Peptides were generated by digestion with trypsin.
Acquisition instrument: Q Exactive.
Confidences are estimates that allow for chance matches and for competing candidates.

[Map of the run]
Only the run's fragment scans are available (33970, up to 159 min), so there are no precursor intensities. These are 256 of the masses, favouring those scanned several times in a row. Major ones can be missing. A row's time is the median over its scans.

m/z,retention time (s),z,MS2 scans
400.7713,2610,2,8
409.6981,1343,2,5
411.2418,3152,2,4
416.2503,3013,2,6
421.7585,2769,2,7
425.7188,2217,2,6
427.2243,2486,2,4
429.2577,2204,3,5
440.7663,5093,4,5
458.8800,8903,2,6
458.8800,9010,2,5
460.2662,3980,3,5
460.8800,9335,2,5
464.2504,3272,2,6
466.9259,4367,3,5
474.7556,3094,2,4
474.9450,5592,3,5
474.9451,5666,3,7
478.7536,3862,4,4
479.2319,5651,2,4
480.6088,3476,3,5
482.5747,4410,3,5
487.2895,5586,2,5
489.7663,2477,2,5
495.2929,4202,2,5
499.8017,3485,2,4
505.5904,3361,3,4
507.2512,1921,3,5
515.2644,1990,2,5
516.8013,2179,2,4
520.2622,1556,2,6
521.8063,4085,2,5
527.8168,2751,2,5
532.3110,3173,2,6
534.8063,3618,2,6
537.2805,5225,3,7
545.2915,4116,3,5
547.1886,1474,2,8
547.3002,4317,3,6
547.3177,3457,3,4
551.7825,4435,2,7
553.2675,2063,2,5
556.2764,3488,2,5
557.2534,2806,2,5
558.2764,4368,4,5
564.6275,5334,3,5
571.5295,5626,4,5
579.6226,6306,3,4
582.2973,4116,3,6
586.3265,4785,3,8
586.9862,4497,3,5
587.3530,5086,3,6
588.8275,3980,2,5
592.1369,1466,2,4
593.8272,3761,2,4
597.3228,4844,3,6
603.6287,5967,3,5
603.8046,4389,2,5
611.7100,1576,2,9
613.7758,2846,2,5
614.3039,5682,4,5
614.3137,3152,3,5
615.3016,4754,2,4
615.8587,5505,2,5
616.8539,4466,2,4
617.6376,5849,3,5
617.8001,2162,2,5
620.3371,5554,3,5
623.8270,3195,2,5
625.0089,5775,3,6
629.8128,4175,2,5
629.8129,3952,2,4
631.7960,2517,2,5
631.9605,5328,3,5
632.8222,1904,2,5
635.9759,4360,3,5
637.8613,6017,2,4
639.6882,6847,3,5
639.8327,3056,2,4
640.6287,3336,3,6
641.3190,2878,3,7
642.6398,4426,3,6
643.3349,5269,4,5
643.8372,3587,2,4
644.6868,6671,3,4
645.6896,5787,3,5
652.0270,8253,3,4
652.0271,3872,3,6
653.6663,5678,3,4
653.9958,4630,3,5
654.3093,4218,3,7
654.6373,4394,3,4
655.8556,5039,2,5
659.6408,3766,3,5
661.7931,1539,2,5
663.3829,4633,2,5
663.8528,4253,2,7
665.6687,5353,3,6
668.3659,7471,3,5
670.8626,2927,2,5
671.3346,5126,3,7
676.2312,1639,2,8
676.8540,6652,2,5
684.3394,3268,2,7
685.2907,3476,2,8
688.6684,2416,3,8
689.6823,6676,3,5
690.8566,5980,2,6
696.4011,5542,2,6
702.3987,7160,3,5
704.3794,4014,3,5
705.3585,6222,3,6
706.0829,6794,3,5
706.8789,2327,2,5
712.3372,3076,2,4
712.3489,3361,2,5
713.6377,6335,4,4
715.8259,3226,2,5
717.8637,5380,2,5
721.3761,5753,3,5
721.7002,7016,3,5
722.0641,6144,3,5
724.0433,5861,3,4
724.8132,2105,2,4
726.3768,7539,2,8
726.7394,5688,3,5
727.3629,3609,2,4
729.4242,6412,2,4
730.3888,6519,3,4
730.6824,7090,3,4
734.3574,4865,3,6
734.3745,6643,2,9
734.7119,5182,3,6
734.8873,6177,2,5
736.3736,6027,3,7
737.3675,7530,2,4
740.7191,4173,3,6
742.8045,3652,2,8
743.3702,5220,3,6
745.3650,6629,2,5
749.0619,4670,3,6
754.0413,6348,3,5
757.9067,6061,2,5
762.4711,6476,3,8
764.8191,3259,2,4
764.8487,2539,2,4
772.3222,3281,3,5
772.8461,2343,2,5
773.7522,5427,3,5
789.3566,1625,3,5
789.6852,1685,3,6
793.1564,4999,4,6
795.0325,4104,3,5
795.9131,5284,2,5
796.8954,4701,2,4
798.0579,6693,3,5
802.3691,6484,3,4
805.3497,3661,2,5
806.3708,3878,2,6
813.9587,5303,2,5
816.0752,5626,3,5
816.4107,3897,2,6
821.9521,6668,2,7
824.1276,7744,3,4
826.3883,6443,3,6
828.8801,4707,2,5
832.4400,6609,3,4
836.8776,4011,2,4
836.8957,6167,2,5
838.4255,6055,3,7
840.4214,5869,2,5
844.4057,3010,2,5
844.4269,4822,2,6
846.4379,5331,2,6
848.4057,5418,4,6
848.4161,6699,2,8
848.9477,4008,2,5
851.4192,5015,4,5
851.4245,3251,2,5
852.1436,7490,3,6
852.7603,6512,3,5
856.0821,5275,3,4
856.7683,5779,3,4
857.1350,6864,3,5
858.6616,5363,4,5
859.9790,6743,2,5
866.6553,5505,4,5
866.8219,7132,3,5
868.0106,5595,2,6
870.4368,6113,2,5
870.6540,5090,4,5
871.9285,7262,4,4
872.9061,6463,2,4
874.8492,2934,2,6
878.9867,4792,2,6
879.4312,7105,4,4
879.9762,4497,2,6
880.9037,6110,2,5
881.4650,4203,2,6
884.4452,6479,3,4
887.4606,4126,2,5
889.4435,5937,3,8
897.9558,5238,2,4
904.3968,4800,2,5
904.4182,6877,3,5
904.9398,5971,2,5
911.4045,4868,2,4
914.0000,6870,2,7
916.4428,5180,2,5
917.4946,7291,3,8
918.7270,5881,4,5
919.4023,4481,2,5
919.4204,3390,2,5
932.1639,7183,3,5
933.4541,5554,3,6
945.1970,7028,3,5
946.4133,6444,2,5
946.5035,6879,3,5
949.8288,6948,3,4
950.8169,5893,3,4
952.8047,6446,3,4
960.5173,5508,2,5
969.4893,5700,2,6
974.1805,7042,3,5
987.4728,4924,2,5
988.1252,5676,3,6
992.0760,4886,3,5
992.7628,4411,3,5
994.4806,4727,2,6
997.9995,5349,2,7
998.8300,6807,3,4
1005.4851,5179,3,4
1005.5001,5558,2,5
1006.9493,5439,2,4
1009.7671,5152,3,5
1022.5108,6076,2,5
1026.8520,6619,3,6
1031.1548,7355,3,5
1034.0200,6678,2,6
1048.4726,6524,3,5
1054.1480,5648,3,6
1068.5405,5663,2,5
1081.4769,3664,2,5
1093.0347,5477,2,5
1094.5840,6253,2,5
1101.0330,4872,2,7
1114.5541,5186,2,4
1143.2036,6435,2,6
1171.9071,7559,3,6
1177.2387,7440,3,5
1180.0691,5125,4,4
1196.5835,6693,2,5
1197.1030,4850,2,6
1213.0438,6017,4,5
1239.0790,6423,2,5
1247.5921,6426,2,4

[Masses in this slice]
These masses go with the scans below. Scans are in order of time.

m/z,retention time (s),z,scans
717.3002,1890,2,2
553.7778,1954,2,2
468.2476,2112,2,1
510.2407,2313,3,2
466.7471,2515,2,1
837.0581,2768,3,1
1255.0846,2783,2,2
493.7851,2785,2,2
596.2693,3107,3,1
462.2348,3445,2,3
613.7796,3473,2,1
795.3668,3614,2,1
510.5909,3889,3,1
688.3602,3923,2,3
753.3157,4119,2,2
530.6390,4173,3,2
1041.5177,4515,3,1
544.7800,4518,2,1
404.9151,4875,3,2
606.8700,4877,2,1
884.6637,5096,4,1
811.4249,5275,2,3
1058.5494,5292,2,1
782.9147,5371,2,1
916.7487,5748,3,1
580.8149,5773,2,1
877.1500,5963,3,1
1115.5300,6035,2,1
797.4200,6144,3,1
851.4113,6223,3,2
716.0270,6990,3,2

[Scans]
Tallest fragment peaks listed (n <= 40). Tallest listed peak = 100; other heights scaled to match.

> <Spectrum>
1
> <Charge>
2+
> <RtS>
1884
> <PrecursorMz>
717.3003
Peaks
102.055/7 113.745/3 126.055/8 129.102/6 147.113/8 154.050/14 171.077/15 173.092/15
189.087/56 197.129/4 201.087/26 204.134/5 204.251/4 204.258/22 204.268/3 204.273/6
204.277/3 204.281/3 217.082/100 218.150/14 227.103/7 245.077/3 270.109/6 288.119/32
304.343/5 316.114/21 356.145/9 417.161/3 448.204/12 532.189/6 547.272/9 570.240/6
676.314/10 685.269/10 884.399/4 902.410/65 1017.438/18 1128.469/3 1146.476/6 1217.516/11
Sequence: SEAEDPEEVDDAK (99%)
Peak identities:
147.113 y1
218.150 y2
448.204 y4
547.272 y5
676.314 y6
902.410 y8
1017.438 y9
1146.476 y10
1217.516 y11
217.082 b2
288.119 b3
417.161 b4
532.189 b5
129.102 y1-18
884.399 y8-18
1128.469 y10-18
270.109 b3-18
189.087 a2
173.092 internal-EA-28
201.087 internal-EA
227.103 internal-PE
245.077 internal-ED
316.114 internal-AED
356.145 internal-PEE
570.240 internal-PEEVD
685.269 internal-PEEVDD
102.055 imm. E

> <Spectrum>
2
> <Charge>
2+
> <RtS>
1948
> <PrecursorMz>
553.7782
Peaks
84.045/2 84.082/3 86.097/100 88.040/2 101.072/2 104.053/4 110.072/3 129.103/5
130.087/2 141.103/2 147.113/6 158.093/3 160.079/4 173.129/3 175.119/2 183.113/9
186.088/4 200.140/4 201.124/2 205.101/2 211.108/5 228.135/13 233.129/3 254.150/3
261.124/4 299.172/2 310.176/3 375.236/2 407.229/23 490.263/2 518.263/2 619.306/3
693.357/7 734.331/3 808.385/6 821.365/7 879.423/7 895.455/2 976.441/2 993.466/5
Sequence: INADSAQPYK (99%)
Peak identities:
147.113 y1
310.176 y2
407.229 y3
693.357 y6
808.385 y7
879.423 y8
993.466 y9
228.135 b2
299.172 b3
129.103 y1-18
130.087 y1-17
518.263 y4-17
976.441 y9-17
211.108 b2-17
200.140 a2
158.093 internal-NA-28
186.088 internal-NA
233.129 internal-PY-28
261.124 internal-PY
84.045 imm. Q-17
84.082 imm. K-17
86.097 imm. L/I
88.040 imm. D
101.072 imm. Q
Looks chimeric with: GDISDEDVTR (2+), giving y1 175.119, y3 375.236, y4 490.263, y5 619.306, y6 734.331, y7 821.365

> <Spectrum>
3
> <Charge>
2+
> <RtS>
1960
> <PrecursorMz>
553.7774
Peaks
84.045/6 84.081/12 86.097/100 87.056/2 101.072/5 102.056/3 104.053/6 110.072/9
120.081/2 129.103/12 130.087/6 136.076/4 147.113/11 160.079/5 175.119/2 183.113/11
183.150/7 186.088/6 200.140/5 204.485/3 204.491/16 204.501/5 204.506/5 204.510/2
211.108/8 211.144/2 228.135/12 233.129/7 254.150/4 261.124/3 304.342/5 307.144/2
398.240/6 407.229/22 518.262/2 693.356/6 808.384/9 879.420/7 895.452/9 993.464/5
Same precursor as scan 2 and at about the same time. Recurring here: that scan's b2, y1, y3, y6, y7, y8 and y9.
Sequence: INADSAQPYK (99%)
Peak identities:
147.113 y1
407.229 y3
693.356 y6
808.384 y7
879.420 y8
993.464 y9
228.135 b2
129.103 y1-18
130.087 y1-17
518.262 y4-17
211.108 b2-17
200.140 a2
186.088 internal-NA
233.129 internal-PY-28
261.124 internal-PY
84.045 imm. Q-17
84.081 imm. K-17
86.097 imm. L/I
87.056 imm. N
101.072 imm. Q
136.076 imm. Y

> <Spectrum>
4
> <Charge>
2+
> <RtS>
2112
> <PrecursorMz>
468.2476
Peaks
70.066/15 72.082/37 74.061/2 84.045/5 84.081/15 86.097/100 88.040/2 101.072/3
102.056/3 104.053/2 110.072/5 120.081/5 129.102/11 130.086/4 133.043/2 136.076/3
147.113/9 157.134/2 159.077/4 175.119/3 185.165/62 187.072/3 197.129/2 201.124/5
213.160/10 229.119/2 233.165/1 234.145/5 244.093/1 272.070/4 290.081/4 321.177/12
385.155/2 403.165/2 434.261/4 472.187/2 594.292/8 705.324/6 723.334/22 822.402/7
Sequence: LVEC(cam)LSSK (99%)
Peak identities:
147.113 y1
234.145 y2
321.177 y3
434.261 y4
594.292 y5
723.334 y6
822.402 y7
213.160 b2
129.102 y1-18
130.086 y1-17
705.324 y6-18
185.165 a2
201.124 internal-LS
229.119 internal-VE
272.070 internal-EC(cam)-18
290.081 internal-EC(cam)
385.155 internal-EC(cam)L-18
403.165 internal-EC(cam)L
72.082 imm. V
84.045 imm. E-18
84.081 imm. K-17
86.097 imm. L/I
102.056 imm. E
133.043 imm. C(cam)

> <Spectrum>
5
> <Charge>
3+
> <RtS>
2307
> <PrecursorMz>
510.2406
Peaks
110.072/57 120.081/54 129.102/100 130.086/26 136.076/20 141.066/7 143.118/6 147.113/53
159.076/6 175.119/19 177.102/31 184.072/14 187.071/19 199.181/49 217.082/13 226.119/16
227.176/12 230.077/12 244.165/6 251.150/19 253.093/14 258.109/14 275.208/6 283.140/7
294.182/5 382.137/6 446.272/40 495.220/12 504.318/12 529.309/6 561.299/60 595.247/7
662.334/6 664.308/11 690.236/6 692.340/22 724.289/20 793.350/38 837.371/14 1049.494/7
Sequence: NDLHDELMDGNKK (99%)
Peak identities:
147.113 y1
275.208 y2
446.272 y4
561.299 y5
692.340 y6
1049.494 y9
230.077 b2
595.247 b5
724.289 b6
837.371 b7
129.102 y1-18
130.086 y1-17
382.137 internal-HDE
495.220 internal-LHDE
110.072 imm. H

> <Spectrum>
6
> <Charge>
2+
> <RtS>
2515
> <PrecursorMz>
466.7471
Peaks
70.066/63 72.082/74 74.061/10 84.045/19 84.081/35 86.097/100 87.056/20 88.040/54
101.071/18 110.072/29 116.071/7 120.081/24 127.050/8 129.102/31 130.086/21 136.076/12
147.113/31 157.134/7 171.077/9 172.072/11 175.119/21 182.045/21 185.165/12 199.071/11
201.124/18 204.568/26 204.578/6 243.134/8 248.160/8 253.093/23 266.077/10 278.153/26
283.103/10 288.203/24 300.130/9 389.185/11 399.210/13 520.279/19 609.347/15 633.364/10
Sequence: NGQIIEMK (85%)
Peak identities:
147.113 y1
278.153 y2
520.279 y4
633.364 y5
172.072 b2
300.130 b3
129.102 y1-18
130.086 y1-17
389.185 y3-18
283.103 b3-17
87.056 a1
84.045 imm. E-18
84.081 imm. K-17
86.097 imm. L/I
101.071 imm. Q

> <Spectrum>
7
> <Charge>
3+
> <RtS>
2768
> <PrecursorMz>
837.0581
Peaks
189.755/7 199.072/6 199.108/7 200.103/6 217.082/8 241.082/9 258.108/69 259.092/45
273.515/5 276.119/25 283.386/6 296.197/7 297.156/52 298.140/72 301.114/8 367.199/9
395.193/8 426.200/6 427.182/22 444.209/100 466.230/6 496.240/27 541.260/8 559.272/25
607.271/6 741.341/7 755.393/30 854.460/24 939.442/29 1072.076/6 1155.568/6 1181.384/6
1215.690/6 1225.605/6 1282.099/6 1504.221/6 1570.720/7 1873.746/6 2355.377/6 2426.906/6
Sequence: KEAETPVVNGEASEEPTPAEPAQE (90%)
Peak identities:
276.119 y2
444.209 y4
741.341 y7
939.442 y9
559.272 b5
755.393 b7
854.460 b8
1225.605 b12
1570.720 b15
258.108 y2-18
259.092 y2-17
426.200 y4-18
427.182 y4-17
541.260 b5-18
199.072 internal-SE-18
199.108 internal-TP
200.103 internal-AQ
217.082 internal-SE
296.197 internal-PVV
297.156 internal-PAQ
298.140 internal-PAE
301.114 internal-NGE
367.199 internal-PTPA
395.193 internal-PAEP
466.230 internal-PAEPA
496.240 internal-PTPAE

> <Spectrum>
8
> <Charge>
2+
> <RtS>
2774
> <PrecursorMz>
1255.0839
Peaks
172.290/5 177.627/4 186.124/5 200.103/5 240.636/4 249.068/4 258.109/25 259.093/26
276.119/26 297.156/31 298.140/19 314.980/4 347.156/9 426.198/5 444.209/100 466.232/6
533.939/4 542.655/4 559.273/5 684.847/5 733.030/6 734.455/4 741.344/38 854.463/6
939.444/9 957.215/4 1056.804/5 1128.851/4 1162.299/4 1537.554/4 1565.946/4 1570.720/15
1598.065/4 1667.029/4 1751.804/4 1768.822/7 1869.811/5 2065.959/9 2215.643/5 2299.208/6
Same neutral mass as scan 7, in a different charge state and at about the same time. Shared peaks include scan 7's b5, b8, b15, y2, y4, y7 and y9.
Sequence: KEAETPVVNGEASEEPTPAEPAQE (90%)
Peak identities:
276.119 y2
347.156 y3
444.209 y4
741.344 y7
939.444 y9
559.273 b5
854.463 b8
1570.720 b15
1768.822 b17
2065.959 b20
258.109 y2-18
259.093 y2-17
426.198 y4-18
1751.804 b17-17
200.103 internal-AQ
297.156 internal-PAQ
298.140 internal-PAE
466.232 internal-PAEPA

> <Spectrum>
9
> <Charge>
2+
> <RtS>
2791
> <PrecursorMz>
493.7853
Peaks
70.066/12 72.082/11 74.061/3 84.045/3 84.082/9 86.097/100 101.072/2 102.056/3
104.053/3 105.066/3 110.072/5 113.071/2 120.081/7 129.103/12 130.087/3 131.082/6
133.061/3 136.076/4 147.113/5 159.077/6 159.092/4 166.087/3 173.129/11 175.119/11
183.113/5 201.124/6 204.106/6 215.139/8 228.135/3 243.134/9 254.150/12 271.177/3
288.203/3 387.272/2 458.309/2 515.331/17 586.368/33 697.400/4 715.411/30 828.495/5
Sequence: ASIEAGAVIR (99%)
Peak identities:
175.119 y1
288.203 y2
387.272 y3
458.309 y4
515.331 y5
586.368 y6
715.411 y7
828.495 y8
159.077 b2
271.177 y2-17
697.400 y7-18
254.150 b3-18
131.082 a2
173.129 internal-SI-28
183.113 internal-SI-18
201.124 internal-SI
215.139 internal-IE-28
228.135 internal-GAV
243.134 internal-IE
72.082 imm. V
84.045 imm. E-18
86.097 imm. L/I
102.056 imm. E

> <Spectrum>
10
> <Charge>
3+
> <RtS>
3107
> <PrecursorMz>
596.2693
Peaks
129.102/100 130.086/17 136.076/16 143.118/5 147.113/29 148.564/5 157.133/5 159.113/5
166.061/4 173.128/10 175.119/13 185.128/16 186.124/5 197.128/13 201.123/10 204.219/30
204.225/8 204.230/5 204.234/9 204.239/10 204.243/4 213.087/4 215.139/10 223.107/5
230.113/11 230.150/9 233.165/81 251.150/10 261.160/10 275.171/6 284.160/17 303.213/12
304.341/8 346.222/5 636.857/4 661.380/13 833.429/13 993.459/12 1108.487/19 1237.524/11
Sequence: FITGMEDC(cam)GDC(cam)VVRK (99%)
Peak identities:
147.113 y1
303.213 y2
661.380 y5
833.429 y7
993.459 y8
1108.487 y9
1237.524 y10
261.160 b2
129.102 y1-18
130.086 y1-17
233.165 a2

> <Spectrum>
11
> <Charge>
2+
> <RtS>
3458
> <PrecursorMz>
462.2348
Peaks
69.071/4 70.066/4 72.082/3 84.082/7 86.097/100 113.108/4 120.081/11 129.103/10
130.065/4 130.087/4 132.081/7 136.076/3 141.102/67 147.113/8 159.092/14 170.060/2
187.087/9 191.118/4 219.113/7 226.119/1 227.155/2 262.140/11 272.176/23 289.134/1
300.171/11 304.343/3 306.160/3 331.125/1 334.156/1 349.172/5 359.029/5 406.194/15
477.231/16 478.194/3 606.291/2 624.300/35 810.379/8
Sequence: IWFAGSDK (99%)
Peak identities:
147.113 y1
262.140 y2
349.172 y3
406.194 y4
477.231 y5
624.300 y6
810.379 y7
300.171 b2
129.103 y1-18
130.087 y1-17
606.291 y6-18
272.176 a2
191.118 internal-FA-28
219.113 internal-FA
306.160 internal-WF-28
331.125 internal-AGSD
334.156 internal-WF
84.082 imm. K-17
86.097 imm. L/I
120.081 imm. F
159.092 imm. W

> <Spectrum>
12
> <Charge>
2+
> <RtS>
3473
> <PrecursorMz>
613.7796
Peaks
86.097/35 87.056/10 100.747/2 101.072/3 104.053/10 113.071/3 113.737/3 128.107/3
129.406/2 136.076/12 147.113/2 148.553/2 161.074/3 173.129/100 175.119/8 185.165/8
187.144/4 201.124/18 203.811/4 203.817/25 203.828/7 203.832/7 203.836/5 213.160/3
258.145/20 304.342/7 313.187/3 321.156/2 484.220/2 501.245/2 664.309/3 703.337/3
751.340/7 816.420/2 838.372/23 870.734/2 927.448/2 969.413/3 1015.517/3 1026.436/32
Sequence: SLGMSSYYYR (99%)
Peak identities:
175.119 y1
501.245 y3
664.309 y4
751.340 y5
838.372 y6
969.413 y7
1026.436 y8
201.124 b2
258.145 b3
321.156 y2-17
484.220 y3-17
173.129 a2
86.097 imm. L/I
104.053 imm. M
136.076 imm. Y

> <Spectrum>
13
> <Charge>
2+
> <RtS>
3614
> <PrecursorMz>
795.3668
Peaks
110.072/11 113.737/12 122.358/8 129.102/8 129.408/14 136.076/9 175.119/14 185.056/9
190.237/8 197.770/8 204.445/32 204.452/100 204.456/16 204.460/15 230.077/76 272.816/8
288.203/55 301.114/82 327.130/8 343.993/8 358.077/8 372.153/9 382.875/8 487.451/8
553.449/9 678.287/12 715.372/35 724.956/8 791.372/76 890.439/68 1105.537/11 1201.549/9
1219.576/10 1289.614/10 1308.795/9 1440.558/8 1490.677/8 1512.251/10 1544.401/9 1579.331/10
Sequence: DNAANDVVLC(cam)DDIR (99%)
Peak identities:
175.119 y1
288.203 y2
678.287 y5
791.372 y6
890.439 y7
1289.614 y11
230.077 b2
301.114 b3
372.153 b4
1201.549 y10-17

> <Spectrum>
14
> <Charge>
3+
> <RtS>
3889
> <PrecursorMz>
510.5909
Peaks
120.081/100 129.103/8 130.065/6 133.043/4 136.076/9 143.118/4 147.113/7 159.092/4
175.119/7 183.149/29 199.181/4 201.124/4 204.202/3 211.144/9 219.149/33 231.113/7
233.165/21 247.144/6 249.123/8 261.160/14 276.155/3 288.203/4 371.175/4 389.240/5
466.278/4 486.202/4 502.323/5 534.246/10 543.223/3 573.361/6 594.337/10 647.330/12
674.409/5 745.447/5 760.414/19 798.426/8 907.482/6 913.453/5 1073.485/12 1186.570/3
Sequence: FVPLC(cam)DGFGAYRK (99%)
Peak identities:
147.113 y1
466.278 y3
594.337 y5
798.426 y7
913.453 y8
1073.485 y9
1186.570 y10
247.144 b2
129.103 y1-18
219.149 a2
183.149 internal-PL-28
211.144 internal-PL
371.175 internal-PLC(cam)
486.202 internal-PLC(cam)D
543.223 internal-PLC(cam)DG
120.081 imm. F
133.043 imm. C(cam)
136.076 imm. Y

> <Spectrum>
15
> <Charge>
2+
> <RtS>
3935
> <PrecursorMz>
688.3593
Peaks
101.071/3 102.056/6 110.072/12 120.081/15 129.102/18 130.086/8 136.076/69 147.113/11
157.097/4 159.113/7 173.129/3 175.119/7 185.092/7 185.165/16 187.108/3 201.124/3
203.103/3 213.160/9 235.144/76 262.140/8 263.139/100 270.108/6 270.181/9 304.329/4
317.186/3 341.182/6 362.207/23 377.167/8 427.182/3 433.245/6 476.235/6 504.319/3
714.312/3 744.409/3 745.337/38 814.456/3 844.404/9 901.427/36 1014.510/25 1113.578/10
Sequence: VYVLGVGPDVDDK (99%)
Peak identities:
147.113 y1
262.140 y2
377.167 y3
476.235 y4
745.337 y7
844.404 y8
901.427 y9
1014.510 y10
1113.578 y11
263.139 b2
362.207 b3
129.102 y1-18
130.086 y1-17
235.144 a2
157.097 internal-GV
185.165 internal-VL-28
213.160 internal-VL
270.108 internal-GPD
270.181 internal-VLG
427.182 internal-PDVD
433.245 internal-YVLG
136.076 imm. Y

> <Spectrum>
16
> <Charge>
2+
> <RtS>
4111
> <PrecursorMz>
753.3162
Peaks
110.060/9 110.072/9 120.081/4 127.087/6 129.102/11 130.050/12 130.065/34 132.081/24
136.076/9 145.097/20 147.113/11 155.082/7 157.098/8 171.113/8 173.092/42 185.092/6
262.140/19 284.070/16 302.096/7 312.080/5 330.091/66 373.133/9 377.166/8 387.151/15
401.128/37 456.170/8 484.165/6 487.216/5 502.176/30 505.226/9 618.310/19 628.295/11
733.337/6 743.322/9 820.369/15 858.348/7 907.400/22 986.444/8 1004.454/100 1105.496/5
Sequence: C(pyrocam)WATPSSDLQDDK (75%)
Peak identities:
147.113 y1
262.140 y2
377.166 y3
505.226 y4
618.310 y5
733.337 y6
820.369 y7
907.400 y8
1004.454 y9
1105.496 y10
330.091 b2
401.128 b3
502.176 b4
129.102 y1-18
487.216 y4-18
986.444 y9-18
312.080 b2-18
484.165 b4-18
302.096 a2
373.133 a3
145.097 internal-AT-28
155.082 internal-AT-18
157.098 internal-PS-28
173.092 internal-AT
185.092 internal-PS
387.151 internal-PSSD
628.295 internal-PSSDLQ

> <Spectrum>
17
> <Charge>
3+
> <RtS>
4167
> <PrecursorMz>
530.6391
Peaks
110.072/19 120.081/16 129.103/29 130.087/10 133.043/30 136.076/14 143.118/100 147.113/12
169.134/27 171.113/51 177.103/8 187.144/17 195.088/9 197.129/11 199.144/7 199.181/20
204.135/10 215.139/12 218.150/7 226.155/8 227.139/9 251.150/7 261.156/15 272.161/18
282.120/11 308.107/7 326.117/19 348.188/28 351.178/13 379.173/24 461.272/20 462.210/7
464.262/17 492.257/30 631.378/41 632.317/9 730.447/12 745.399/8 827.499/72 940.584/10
Sequence: GLTPSGHLPVGLLSGGK (99%)
Peak identities:
147.113 y1
204.135 y2
261.156 y3
348.188 y4
461.272 y5
631.378 y7
730.447 y8
827.499 y9
940.584 y10
171.113 b2
272.161 b3
129.103 y1-18
130.087 y1-17
632.317 b7-18
745.399 b8-18
143.118 a2
169.134 internal-PV-28
187.144 internal-LT-28
195.088 internal-GH
197.129 internal-PV
215.139 internal-LT
251.150 internal-HL
282.120 internal-SGH
379.173 internal-PSGH
492.257 internal-PSGHL
110.072 imm. H

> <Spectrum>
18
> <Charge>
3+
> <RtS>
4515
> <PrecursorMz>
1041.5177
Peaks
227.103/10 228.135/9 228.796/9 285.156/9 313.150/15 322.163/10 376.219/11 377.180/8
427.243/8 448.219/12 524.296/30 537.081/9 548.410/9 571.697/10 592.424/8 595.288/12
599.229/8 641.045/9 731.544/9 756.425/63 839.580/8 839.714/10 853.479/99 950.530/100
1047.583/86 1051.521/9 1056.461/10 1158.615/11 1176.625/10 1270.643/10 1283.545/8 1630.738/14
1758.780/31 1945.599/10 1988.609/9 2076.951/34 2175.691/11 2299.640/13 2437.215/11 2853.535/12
Sequence: GIFPTNYVEVRPVDEDDEPPPPPSVTQK (90%)
Peak identities:
376.219 y3
756.425 y7
853.479 y8
427.243 y8^2
950.530 y9
1047.583 y10
524.296 y10^2
1176.625 y11
1051.521 y19^2
1158.615 y11-18
227.103 internal-EP
313.150 internal-PTN
377.180 internal-NYV

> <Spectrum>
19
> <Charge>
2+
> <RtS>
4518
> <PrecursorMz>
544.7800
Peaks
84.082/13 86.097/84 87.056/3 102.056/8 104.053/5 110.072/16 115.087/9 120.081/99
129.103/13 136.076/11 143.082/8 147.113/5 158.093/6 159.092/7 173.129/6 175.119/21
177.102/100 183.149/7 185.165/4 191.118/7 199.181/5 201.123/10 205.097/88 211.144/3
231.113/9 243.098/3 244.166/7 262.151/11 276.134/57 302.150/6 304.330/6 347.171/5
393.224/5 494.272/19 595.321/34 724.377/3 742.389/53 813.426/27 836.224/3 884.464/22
Sequence: GFAAFTTFAR (99%)
Peak identities:
175.119 y1
393.224 y3
494.272 y4
595.321 y5
742.389 y6
813.426 y7
884.464 y8
205.097 b2
276.134 b3
347.171 b4
158.093 y1-17
724.377 y6-18
177.102 a2
115.087 internal-AA-28
143.082 internal-AA
120.081 imm. F

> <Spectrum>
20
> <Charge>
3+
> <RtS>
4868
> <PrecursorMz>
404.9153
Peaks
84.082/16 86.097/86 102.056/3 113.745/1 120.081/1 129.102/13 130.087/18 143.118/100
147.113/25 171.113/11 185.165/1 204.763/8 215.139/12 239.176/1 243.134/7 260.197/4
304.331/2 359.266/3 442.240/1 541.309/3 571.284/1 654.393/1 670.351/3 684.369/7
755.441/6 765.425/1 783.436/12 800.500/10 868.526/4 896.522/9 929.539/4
Sequence: GILEAVRDVIK (99%)
Peak identities:
147.113 y1
260.197 y2
359.266 y3
800.500 y7
929.539 y8
171.113 b2
129.102 y1-18
130.087 y1-17
143.118 a2
215.139 internal-LE-28
243.134 internal-LE
442.240 internal-AVRD
84.082 imm. K-17
86.097 imm. L/I
102.056 imm. E

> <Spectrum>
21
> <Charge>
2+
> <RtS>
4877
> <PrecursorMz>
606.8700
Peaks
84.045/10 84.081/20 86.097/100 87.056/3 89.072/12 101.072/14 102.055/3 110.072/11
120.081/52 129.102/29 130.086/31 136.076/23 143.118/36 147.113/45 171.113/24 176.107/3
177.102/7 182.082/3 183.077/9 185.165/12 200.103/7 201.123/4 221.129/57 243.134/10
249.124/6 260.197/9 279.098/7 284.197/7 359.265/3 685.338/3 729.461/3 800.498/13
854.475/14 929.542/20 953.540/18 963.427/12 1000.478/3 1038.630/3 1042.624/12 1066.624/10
Same neutral mass as scan 20, at another charge and at about the same time. The peaks in common include scan 20's b2, y1, y2, y3, y7 and y8.
Sequence: GILEAVRDVIK (99%)
Peak identities:
147.113 y1
260.197 y2
359.265 y3
729.461 y6
800.498 y7
929.542 y8
1042.624 y9
171.113 b2
284.197 b3
854.475 b8
953.540 b9
1066.624 b10
129.102 y1-18
130.086 y1-17
143.118 a2
1038.630 a10
243.134 internal-LE
84.045 imm. E-18
84.081 imm. K-17
86.097 imm. L/I
102.055 imm. E

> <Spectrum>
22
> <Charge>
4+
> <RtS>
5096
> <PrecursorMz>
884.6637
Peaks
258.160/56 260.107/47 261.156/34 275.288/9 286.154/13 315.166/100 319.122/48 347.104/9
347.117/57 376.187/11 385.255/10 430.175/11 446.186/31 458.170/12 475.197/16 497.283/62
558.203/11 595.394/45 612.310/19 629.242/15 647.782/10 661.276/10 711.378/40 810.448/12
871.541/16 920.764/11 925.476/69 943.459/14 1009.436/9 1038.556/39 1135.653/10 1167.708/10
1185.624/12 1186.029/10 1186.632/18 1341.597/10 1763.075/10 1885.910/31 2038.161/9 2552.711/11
Sequence: TNVC(cam)WVEEGC(cam)SSLKPPTC(cam)SSAFLDVVDHVNK (90%)
Peak identities:
261.156 y2
497.283 y4
612.310 y5
711.378 y6
810.448 y7
925.476 y8
1038.556 y9
1185.624 y10
1885.910 y17
943.459 y17^2
315.166 b3
475.197 b4
661.276 b5
458.170 b4-17
258.160 internal-WV-28
260.107 internal-VC(cam)
286.154 internal-WV
319.122 internal-C(cam)W-28
347.104 internal-EGC(cam)
347.117 internal-C(cam)W
376.187 internal-FLD
446.186 internal-VC(cam)W

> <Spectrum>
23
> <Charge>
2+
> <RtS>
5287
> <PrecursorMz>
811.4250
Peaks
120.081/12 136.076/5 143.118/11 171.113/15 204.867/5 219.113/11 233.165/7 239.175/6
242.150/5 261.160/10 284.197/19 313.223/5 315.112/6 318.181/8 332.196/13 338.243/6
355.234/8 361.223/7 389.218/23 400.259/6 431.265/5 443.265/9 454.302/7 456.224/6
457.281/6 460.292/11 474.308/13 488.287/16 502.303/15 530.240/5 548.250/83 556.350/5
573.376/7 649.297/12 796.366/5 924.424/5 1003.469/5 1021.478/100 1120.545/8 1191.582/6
Sequence: GILFAVPGAFTPGC(cam)SK (99%)
Peak identities:
548.250 y5
649.297 y6
796.366 y7
924.424 y9
1021.478 y10
1120.545 y11
1191.582 y12
171.113 b2
284.197 b3
431.265 b4
502.303 b5
530.240 y5-18
1003.469 y10-18
143.118 a2
474.308 a5
219.113 internal-FA
233.165 internal-LF-28
261.160 internal-LF
315.112 internal-PGC(cam)
318.181 internal-FAV
332.196 internal-LFA
120.081 imm. F

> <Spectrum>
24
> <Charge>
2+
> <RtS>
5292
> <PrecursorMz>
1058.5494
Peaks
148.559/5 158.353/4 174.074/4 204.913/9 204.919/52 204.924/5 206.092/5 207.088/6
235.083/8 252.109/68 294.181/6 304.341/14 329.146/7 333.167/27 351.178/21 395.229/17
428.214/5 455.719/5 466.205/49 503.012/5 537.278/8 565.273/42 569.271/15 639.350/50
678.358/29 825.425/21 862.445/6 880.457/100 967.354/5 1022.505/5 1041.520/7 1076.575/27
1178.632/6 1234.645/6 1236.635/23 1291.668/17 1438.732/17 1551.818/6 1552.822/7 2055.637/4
Sequence: HNVDVLFGGTPVPGSPFTFK (99%)
Peak identities:
294.181 y2
395.229 y3
639.350 y5
880.457 y8
1076.575 y10
1234.645 y12
1291.668 y13
1438.732 y14
1551.818 y15
252.109 b2
351.178 b3
466.205 b4
565.273 b5
678.358 b6
825.425 b7
1236.635 b12
862.445 y8-18
235.083 b2-17
333.167 b3-18
1022.505 b10-18
537.278 a5
329.146 internal-NVD
428.214 internal-NVDV
1552.822 y15 13C

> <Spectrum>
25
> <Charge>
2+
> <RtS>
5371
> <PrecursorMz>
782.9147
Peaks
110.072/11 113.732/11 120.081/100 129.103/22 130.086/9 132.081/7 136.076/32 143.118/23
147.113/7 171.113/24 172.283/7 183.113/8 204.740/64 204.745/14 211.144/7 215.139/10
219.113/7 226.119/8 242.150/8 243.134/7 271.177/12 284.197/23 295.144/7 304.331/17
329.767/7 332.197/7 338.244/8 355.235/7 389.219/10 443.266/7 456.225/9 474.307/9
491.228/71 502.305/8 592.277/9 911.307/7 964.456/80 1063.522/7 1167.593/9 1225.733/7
Compared with scan 23, this peptide measures about 57.02 Da lighter. Recurring here: that scan's b2, b3 and b5. Moved by the same mass: scan 23's y5 to 491.228, y6 to 592.277, y10 to 964.456, y11 to 1063.522.
Sequence: GILFAVPGAFTPGCSK (90%)
Peak identities:
147.113 y1
491.228 y5
592.277 y6
964.456 y10
1063.522 y11
171.113 b2
284.197 b3
502.305 b5
129.103 y1-18
130.086 y1-17
143.118 a2
474.307 a5
219.113 internal-FA
226.119 internal-PGA
332.197 internal-LFA
120.081 imm. F

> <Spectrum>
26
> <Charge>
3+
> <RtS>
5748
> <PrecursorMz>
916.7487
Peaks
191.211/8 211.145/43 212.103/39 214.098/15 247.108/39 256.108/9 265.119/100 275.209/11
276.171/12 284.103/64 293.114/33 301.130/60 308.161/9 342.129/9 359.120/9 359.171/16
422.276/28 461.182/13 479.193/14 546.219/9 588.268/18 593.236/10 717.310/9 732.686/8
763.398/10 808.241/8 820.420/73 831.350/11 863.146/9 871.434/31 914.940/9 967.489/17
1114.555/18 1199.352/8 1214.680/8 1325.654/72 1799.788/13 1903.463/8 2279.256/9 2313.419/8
Sequence: EYWNPLFDDENPNFFGPEDFKK (90%)
Peak identities:
275.209 y2
422.276 y3
763.398 y6
820.420 y7
967.489 y8
1114.555 y9
1325.654 y11
293.114 b2
479.193 b3
593.236 b4
461.182 b3-18
265.119 a2
211.145 internal-PL
212.103 internal-NP
276.171 internal-FK
301.130 internal-WN
342.129 internal-PED
359.120 internal-DEN
359.171 internal-PNF
588.268 internal-PLFDD
717.310 internal-PLFDDE

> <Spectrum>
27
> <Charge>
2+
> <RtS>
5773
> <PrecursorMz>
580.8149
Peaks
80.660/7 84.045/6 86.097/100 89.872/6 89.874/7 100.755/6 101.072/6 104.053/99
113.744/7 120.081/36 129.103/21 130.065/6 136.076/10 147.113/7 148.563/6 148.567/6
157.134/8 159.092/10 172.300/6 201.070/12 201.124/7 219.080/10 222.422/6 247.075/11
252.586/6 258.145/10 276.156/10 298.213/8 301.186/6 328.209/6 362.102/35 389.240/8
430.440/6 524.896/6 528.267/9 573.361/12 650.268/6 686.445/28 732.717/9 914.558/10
Sequence: MDDLLALLEK (99%)
Peak identities:
147.113 y1
276.156 y2
389.240 y3
573.361 y5
686.445 y6
914.558 y8
247.075 b2
362.102 b3
129.103 y1-18
258.145 y2-18
219.080 a2
298.213 internal-LLA
84.045 imm. E-18
86.097 imm. L/I
104.053 imm. M

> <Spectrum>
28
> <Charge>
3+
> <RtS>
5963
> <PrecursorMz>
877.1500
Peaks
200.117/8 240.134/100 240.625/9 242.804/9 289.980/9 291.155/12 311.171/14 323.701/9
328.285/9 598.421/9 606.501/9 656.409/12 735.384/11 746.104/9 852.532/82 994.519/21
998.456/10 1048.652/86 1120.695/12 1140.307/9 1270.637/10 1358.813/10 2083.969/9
Sequence: EMAILN(deam)GIEEAVPAAAPVPVATPVLR (50%) or EMAILNGIEEAVPAAAPVPVATPVLR isolated at M+1 (10%)
Peak identities (top candidate):
656.409 y6
852.532 y8
1048.652 y10
1358.813 y14
240.134 internal-PAA
311.171 internal-PAAA

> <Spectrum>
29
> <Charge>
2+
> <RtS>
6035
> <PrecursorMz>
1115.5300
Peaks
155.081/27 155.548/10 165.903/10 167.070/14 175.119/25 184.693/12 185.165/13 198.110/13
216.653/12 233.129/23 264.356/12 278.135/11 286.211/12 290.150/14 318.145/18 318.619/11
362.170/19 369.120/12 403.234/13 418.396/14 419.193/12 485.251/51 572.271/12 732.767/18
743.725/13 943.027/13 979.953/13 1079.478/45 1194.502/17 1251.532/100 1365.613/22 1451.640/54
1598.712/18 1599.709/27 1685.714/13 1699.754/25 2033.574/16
Sequence: VLGPYTFSIGDTSGFSDYFR isolated at M+1 (90%)
Peak identities:
175.119 y1
485.251 y3
1079.478 y9
1194.502 y10
1251.532 y11
1451.640 y13
1598.712 y14
1699.754 y15
185.165 a2
155.081 internal-GP
318.145 internal-GPY
362.170 internal-PYT
419.193 internal-GPYT
1599.709 y14 13C

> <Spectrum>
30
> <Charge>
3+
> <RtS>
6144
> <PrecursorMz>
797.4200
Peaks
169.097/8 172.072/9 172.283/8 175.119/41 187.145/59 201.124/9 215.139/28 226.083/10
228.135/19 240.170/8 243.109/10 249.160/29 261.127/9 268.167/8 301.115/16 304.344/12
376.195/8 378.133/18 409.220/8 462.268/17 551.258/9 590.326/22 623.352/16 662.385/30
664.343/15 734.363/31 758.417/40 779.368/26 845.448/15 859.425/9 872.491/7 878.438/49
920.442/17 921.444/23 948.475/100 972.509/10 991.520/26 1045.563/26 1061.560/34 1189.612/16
Sequence: TITEMLP(ox)GILNQLGNDSLSSLR isolated at M+2 (55%) or TITEM(ox)LPGILNQLGNDSLSSLR isolated at M+2 (35%)
Peak identities (top candidate):
175.119 y1
462.268 y4
662.385 y6
948.475 y9
1061.560 y10
1189.612 y11
215.139 b2
859.425 b8
972.509 b9
187.145 a2
172.072 internal-GN
201.124 internal-SL
228.135 internal-LN
243.109 internal-NQ

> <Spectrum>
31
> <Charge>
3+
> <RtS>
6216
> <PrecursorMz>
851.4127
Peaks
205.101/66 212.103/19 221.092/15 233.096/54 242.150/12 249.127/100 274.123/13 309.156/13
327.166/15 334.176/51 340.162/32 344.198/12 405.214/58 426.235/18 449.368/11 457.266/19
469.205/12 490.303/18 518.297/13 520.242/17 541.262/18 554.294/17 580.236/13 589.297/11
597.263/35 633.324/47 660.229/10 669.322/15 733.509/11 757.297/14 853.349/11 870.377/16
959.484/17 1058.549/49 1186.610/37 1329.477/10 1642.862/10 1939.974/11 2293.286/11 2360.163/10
Sequence: YGIALDPTQVQPNQEQC(cam)LFTMV (90%)
Peak identities:
249.127 y2
221.092 b2
334.176 b3
405.214 b4
518.297 b5
633.324 b6
959.484 b9
1058.549 b10
1186.610 b11
490.303 a5
205.101 internal-TM-28
212.103 internal-PN
233.096 internal-TM
242.150 internal-GIA
274.123 internal-C(cam)L
309.156 internal-PTQ-18
327.166 internal-PTQ
340.162 internal-QPN
426.235 internal-PTQV
469.205 internal-PNQE
554.294 internal-PTQVQ
597.263 internal-PNQEQ
757.297 internal-PNQEQC(cam)

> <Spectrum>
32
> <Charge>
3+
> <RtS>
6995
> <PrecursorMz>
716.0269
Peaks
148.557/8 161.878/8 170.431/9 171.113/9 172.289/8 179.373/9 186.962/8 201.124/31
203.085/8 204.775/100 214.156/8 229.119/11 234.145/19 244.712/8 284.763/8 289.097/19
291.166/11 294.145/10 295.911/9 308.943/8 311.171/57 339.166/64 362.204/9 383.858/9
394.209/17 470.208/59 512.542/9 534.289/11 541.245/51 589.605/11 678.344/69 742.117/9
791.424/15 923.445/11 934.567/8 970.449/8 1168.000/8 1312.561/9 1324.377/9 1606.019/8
Sequence: (pyro)-QNIMAVVNTIC(cam)QLGSTAQSK (90%)
Peak identities:
234.145 y2
362.204 y3
534.289 y5
678.344 y7
791.424 y8
339.166 b3
470.208 b4
541.245 b5
311.171 a3
171.113 internal-AV
203.085 internal-MA
289.097 internal-C(cam)Q

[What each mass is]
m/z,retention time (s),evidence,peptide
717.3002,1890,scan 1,SEAEDPEEVDDAK
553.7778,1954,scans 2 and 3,INADSAQPYK
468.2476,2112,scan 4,LVEC(cam)LSSK
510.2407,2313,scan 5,NDLHDELMDGNKK
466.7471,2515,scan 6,NGQIIEMK
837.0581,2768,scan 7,KEAETPVVNGEASEEPTPAEPAQE
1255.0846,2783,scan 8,KEAETPVVNGEASEEPTPAEPAQE
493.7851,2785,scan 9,ASIEAGAVIR
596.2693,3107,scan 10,FITGMEDC(cam)GDC(cam)VVRK
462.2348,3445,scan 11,IWFAGSDK
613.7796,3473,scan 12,SLGMSSYYYR
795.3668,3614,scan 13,DNAANDVVLC(cam)DDIR
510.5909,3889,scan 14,FVPLC(cam)DGFGAYRK
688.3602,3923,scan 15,VYVLGVGPDVDDK
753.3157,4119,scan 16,C(pyrocam)WATPSSDLQDDK (uncertain)
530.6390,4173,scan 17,GLTPSGHLPVGLLSGGK
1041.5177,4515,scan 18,GIFPTNYVEVRPVDEDDEPPPPPSVTQK
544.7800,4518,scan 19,GFAAFTTFAR
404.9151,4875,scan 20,GILEAVRDVIK
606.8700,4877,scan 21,GILEAVRDVIK
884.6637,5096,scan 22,TNVC(cam)WVEEGC(cam)SSLKPPTC(cam)SSAFLDVVDHVNK
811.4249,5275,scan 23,GILFAVPGAFTPGC(cam)SK
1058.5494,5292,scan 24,HNVDVLFGGTPVPGSPFTFK
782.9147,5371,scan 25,GILFAVPGAFTPGCSK
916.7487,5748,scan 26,EYWNPLFDDENPNFFGPEDFKK
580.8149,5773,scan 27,MDDLLALLEK
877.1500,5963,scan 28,EMAILN(deam)GIEEAVPAAAPVPVATPVLR (only a guess)
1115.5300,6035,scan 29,VLGPYTFSIGDTSGFSDYFR isolated at M+1
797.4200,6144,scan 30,TITEMLP(ox)GILNQLGNDSLSSLR isolated at M+2 (site uncertain)
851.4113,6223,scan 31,YGIALDPTQVQPNQEQC(cam)LFTMV
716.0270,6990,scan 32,(pyro)-QNIMAVVNTIC(cam)QLGSTAQSK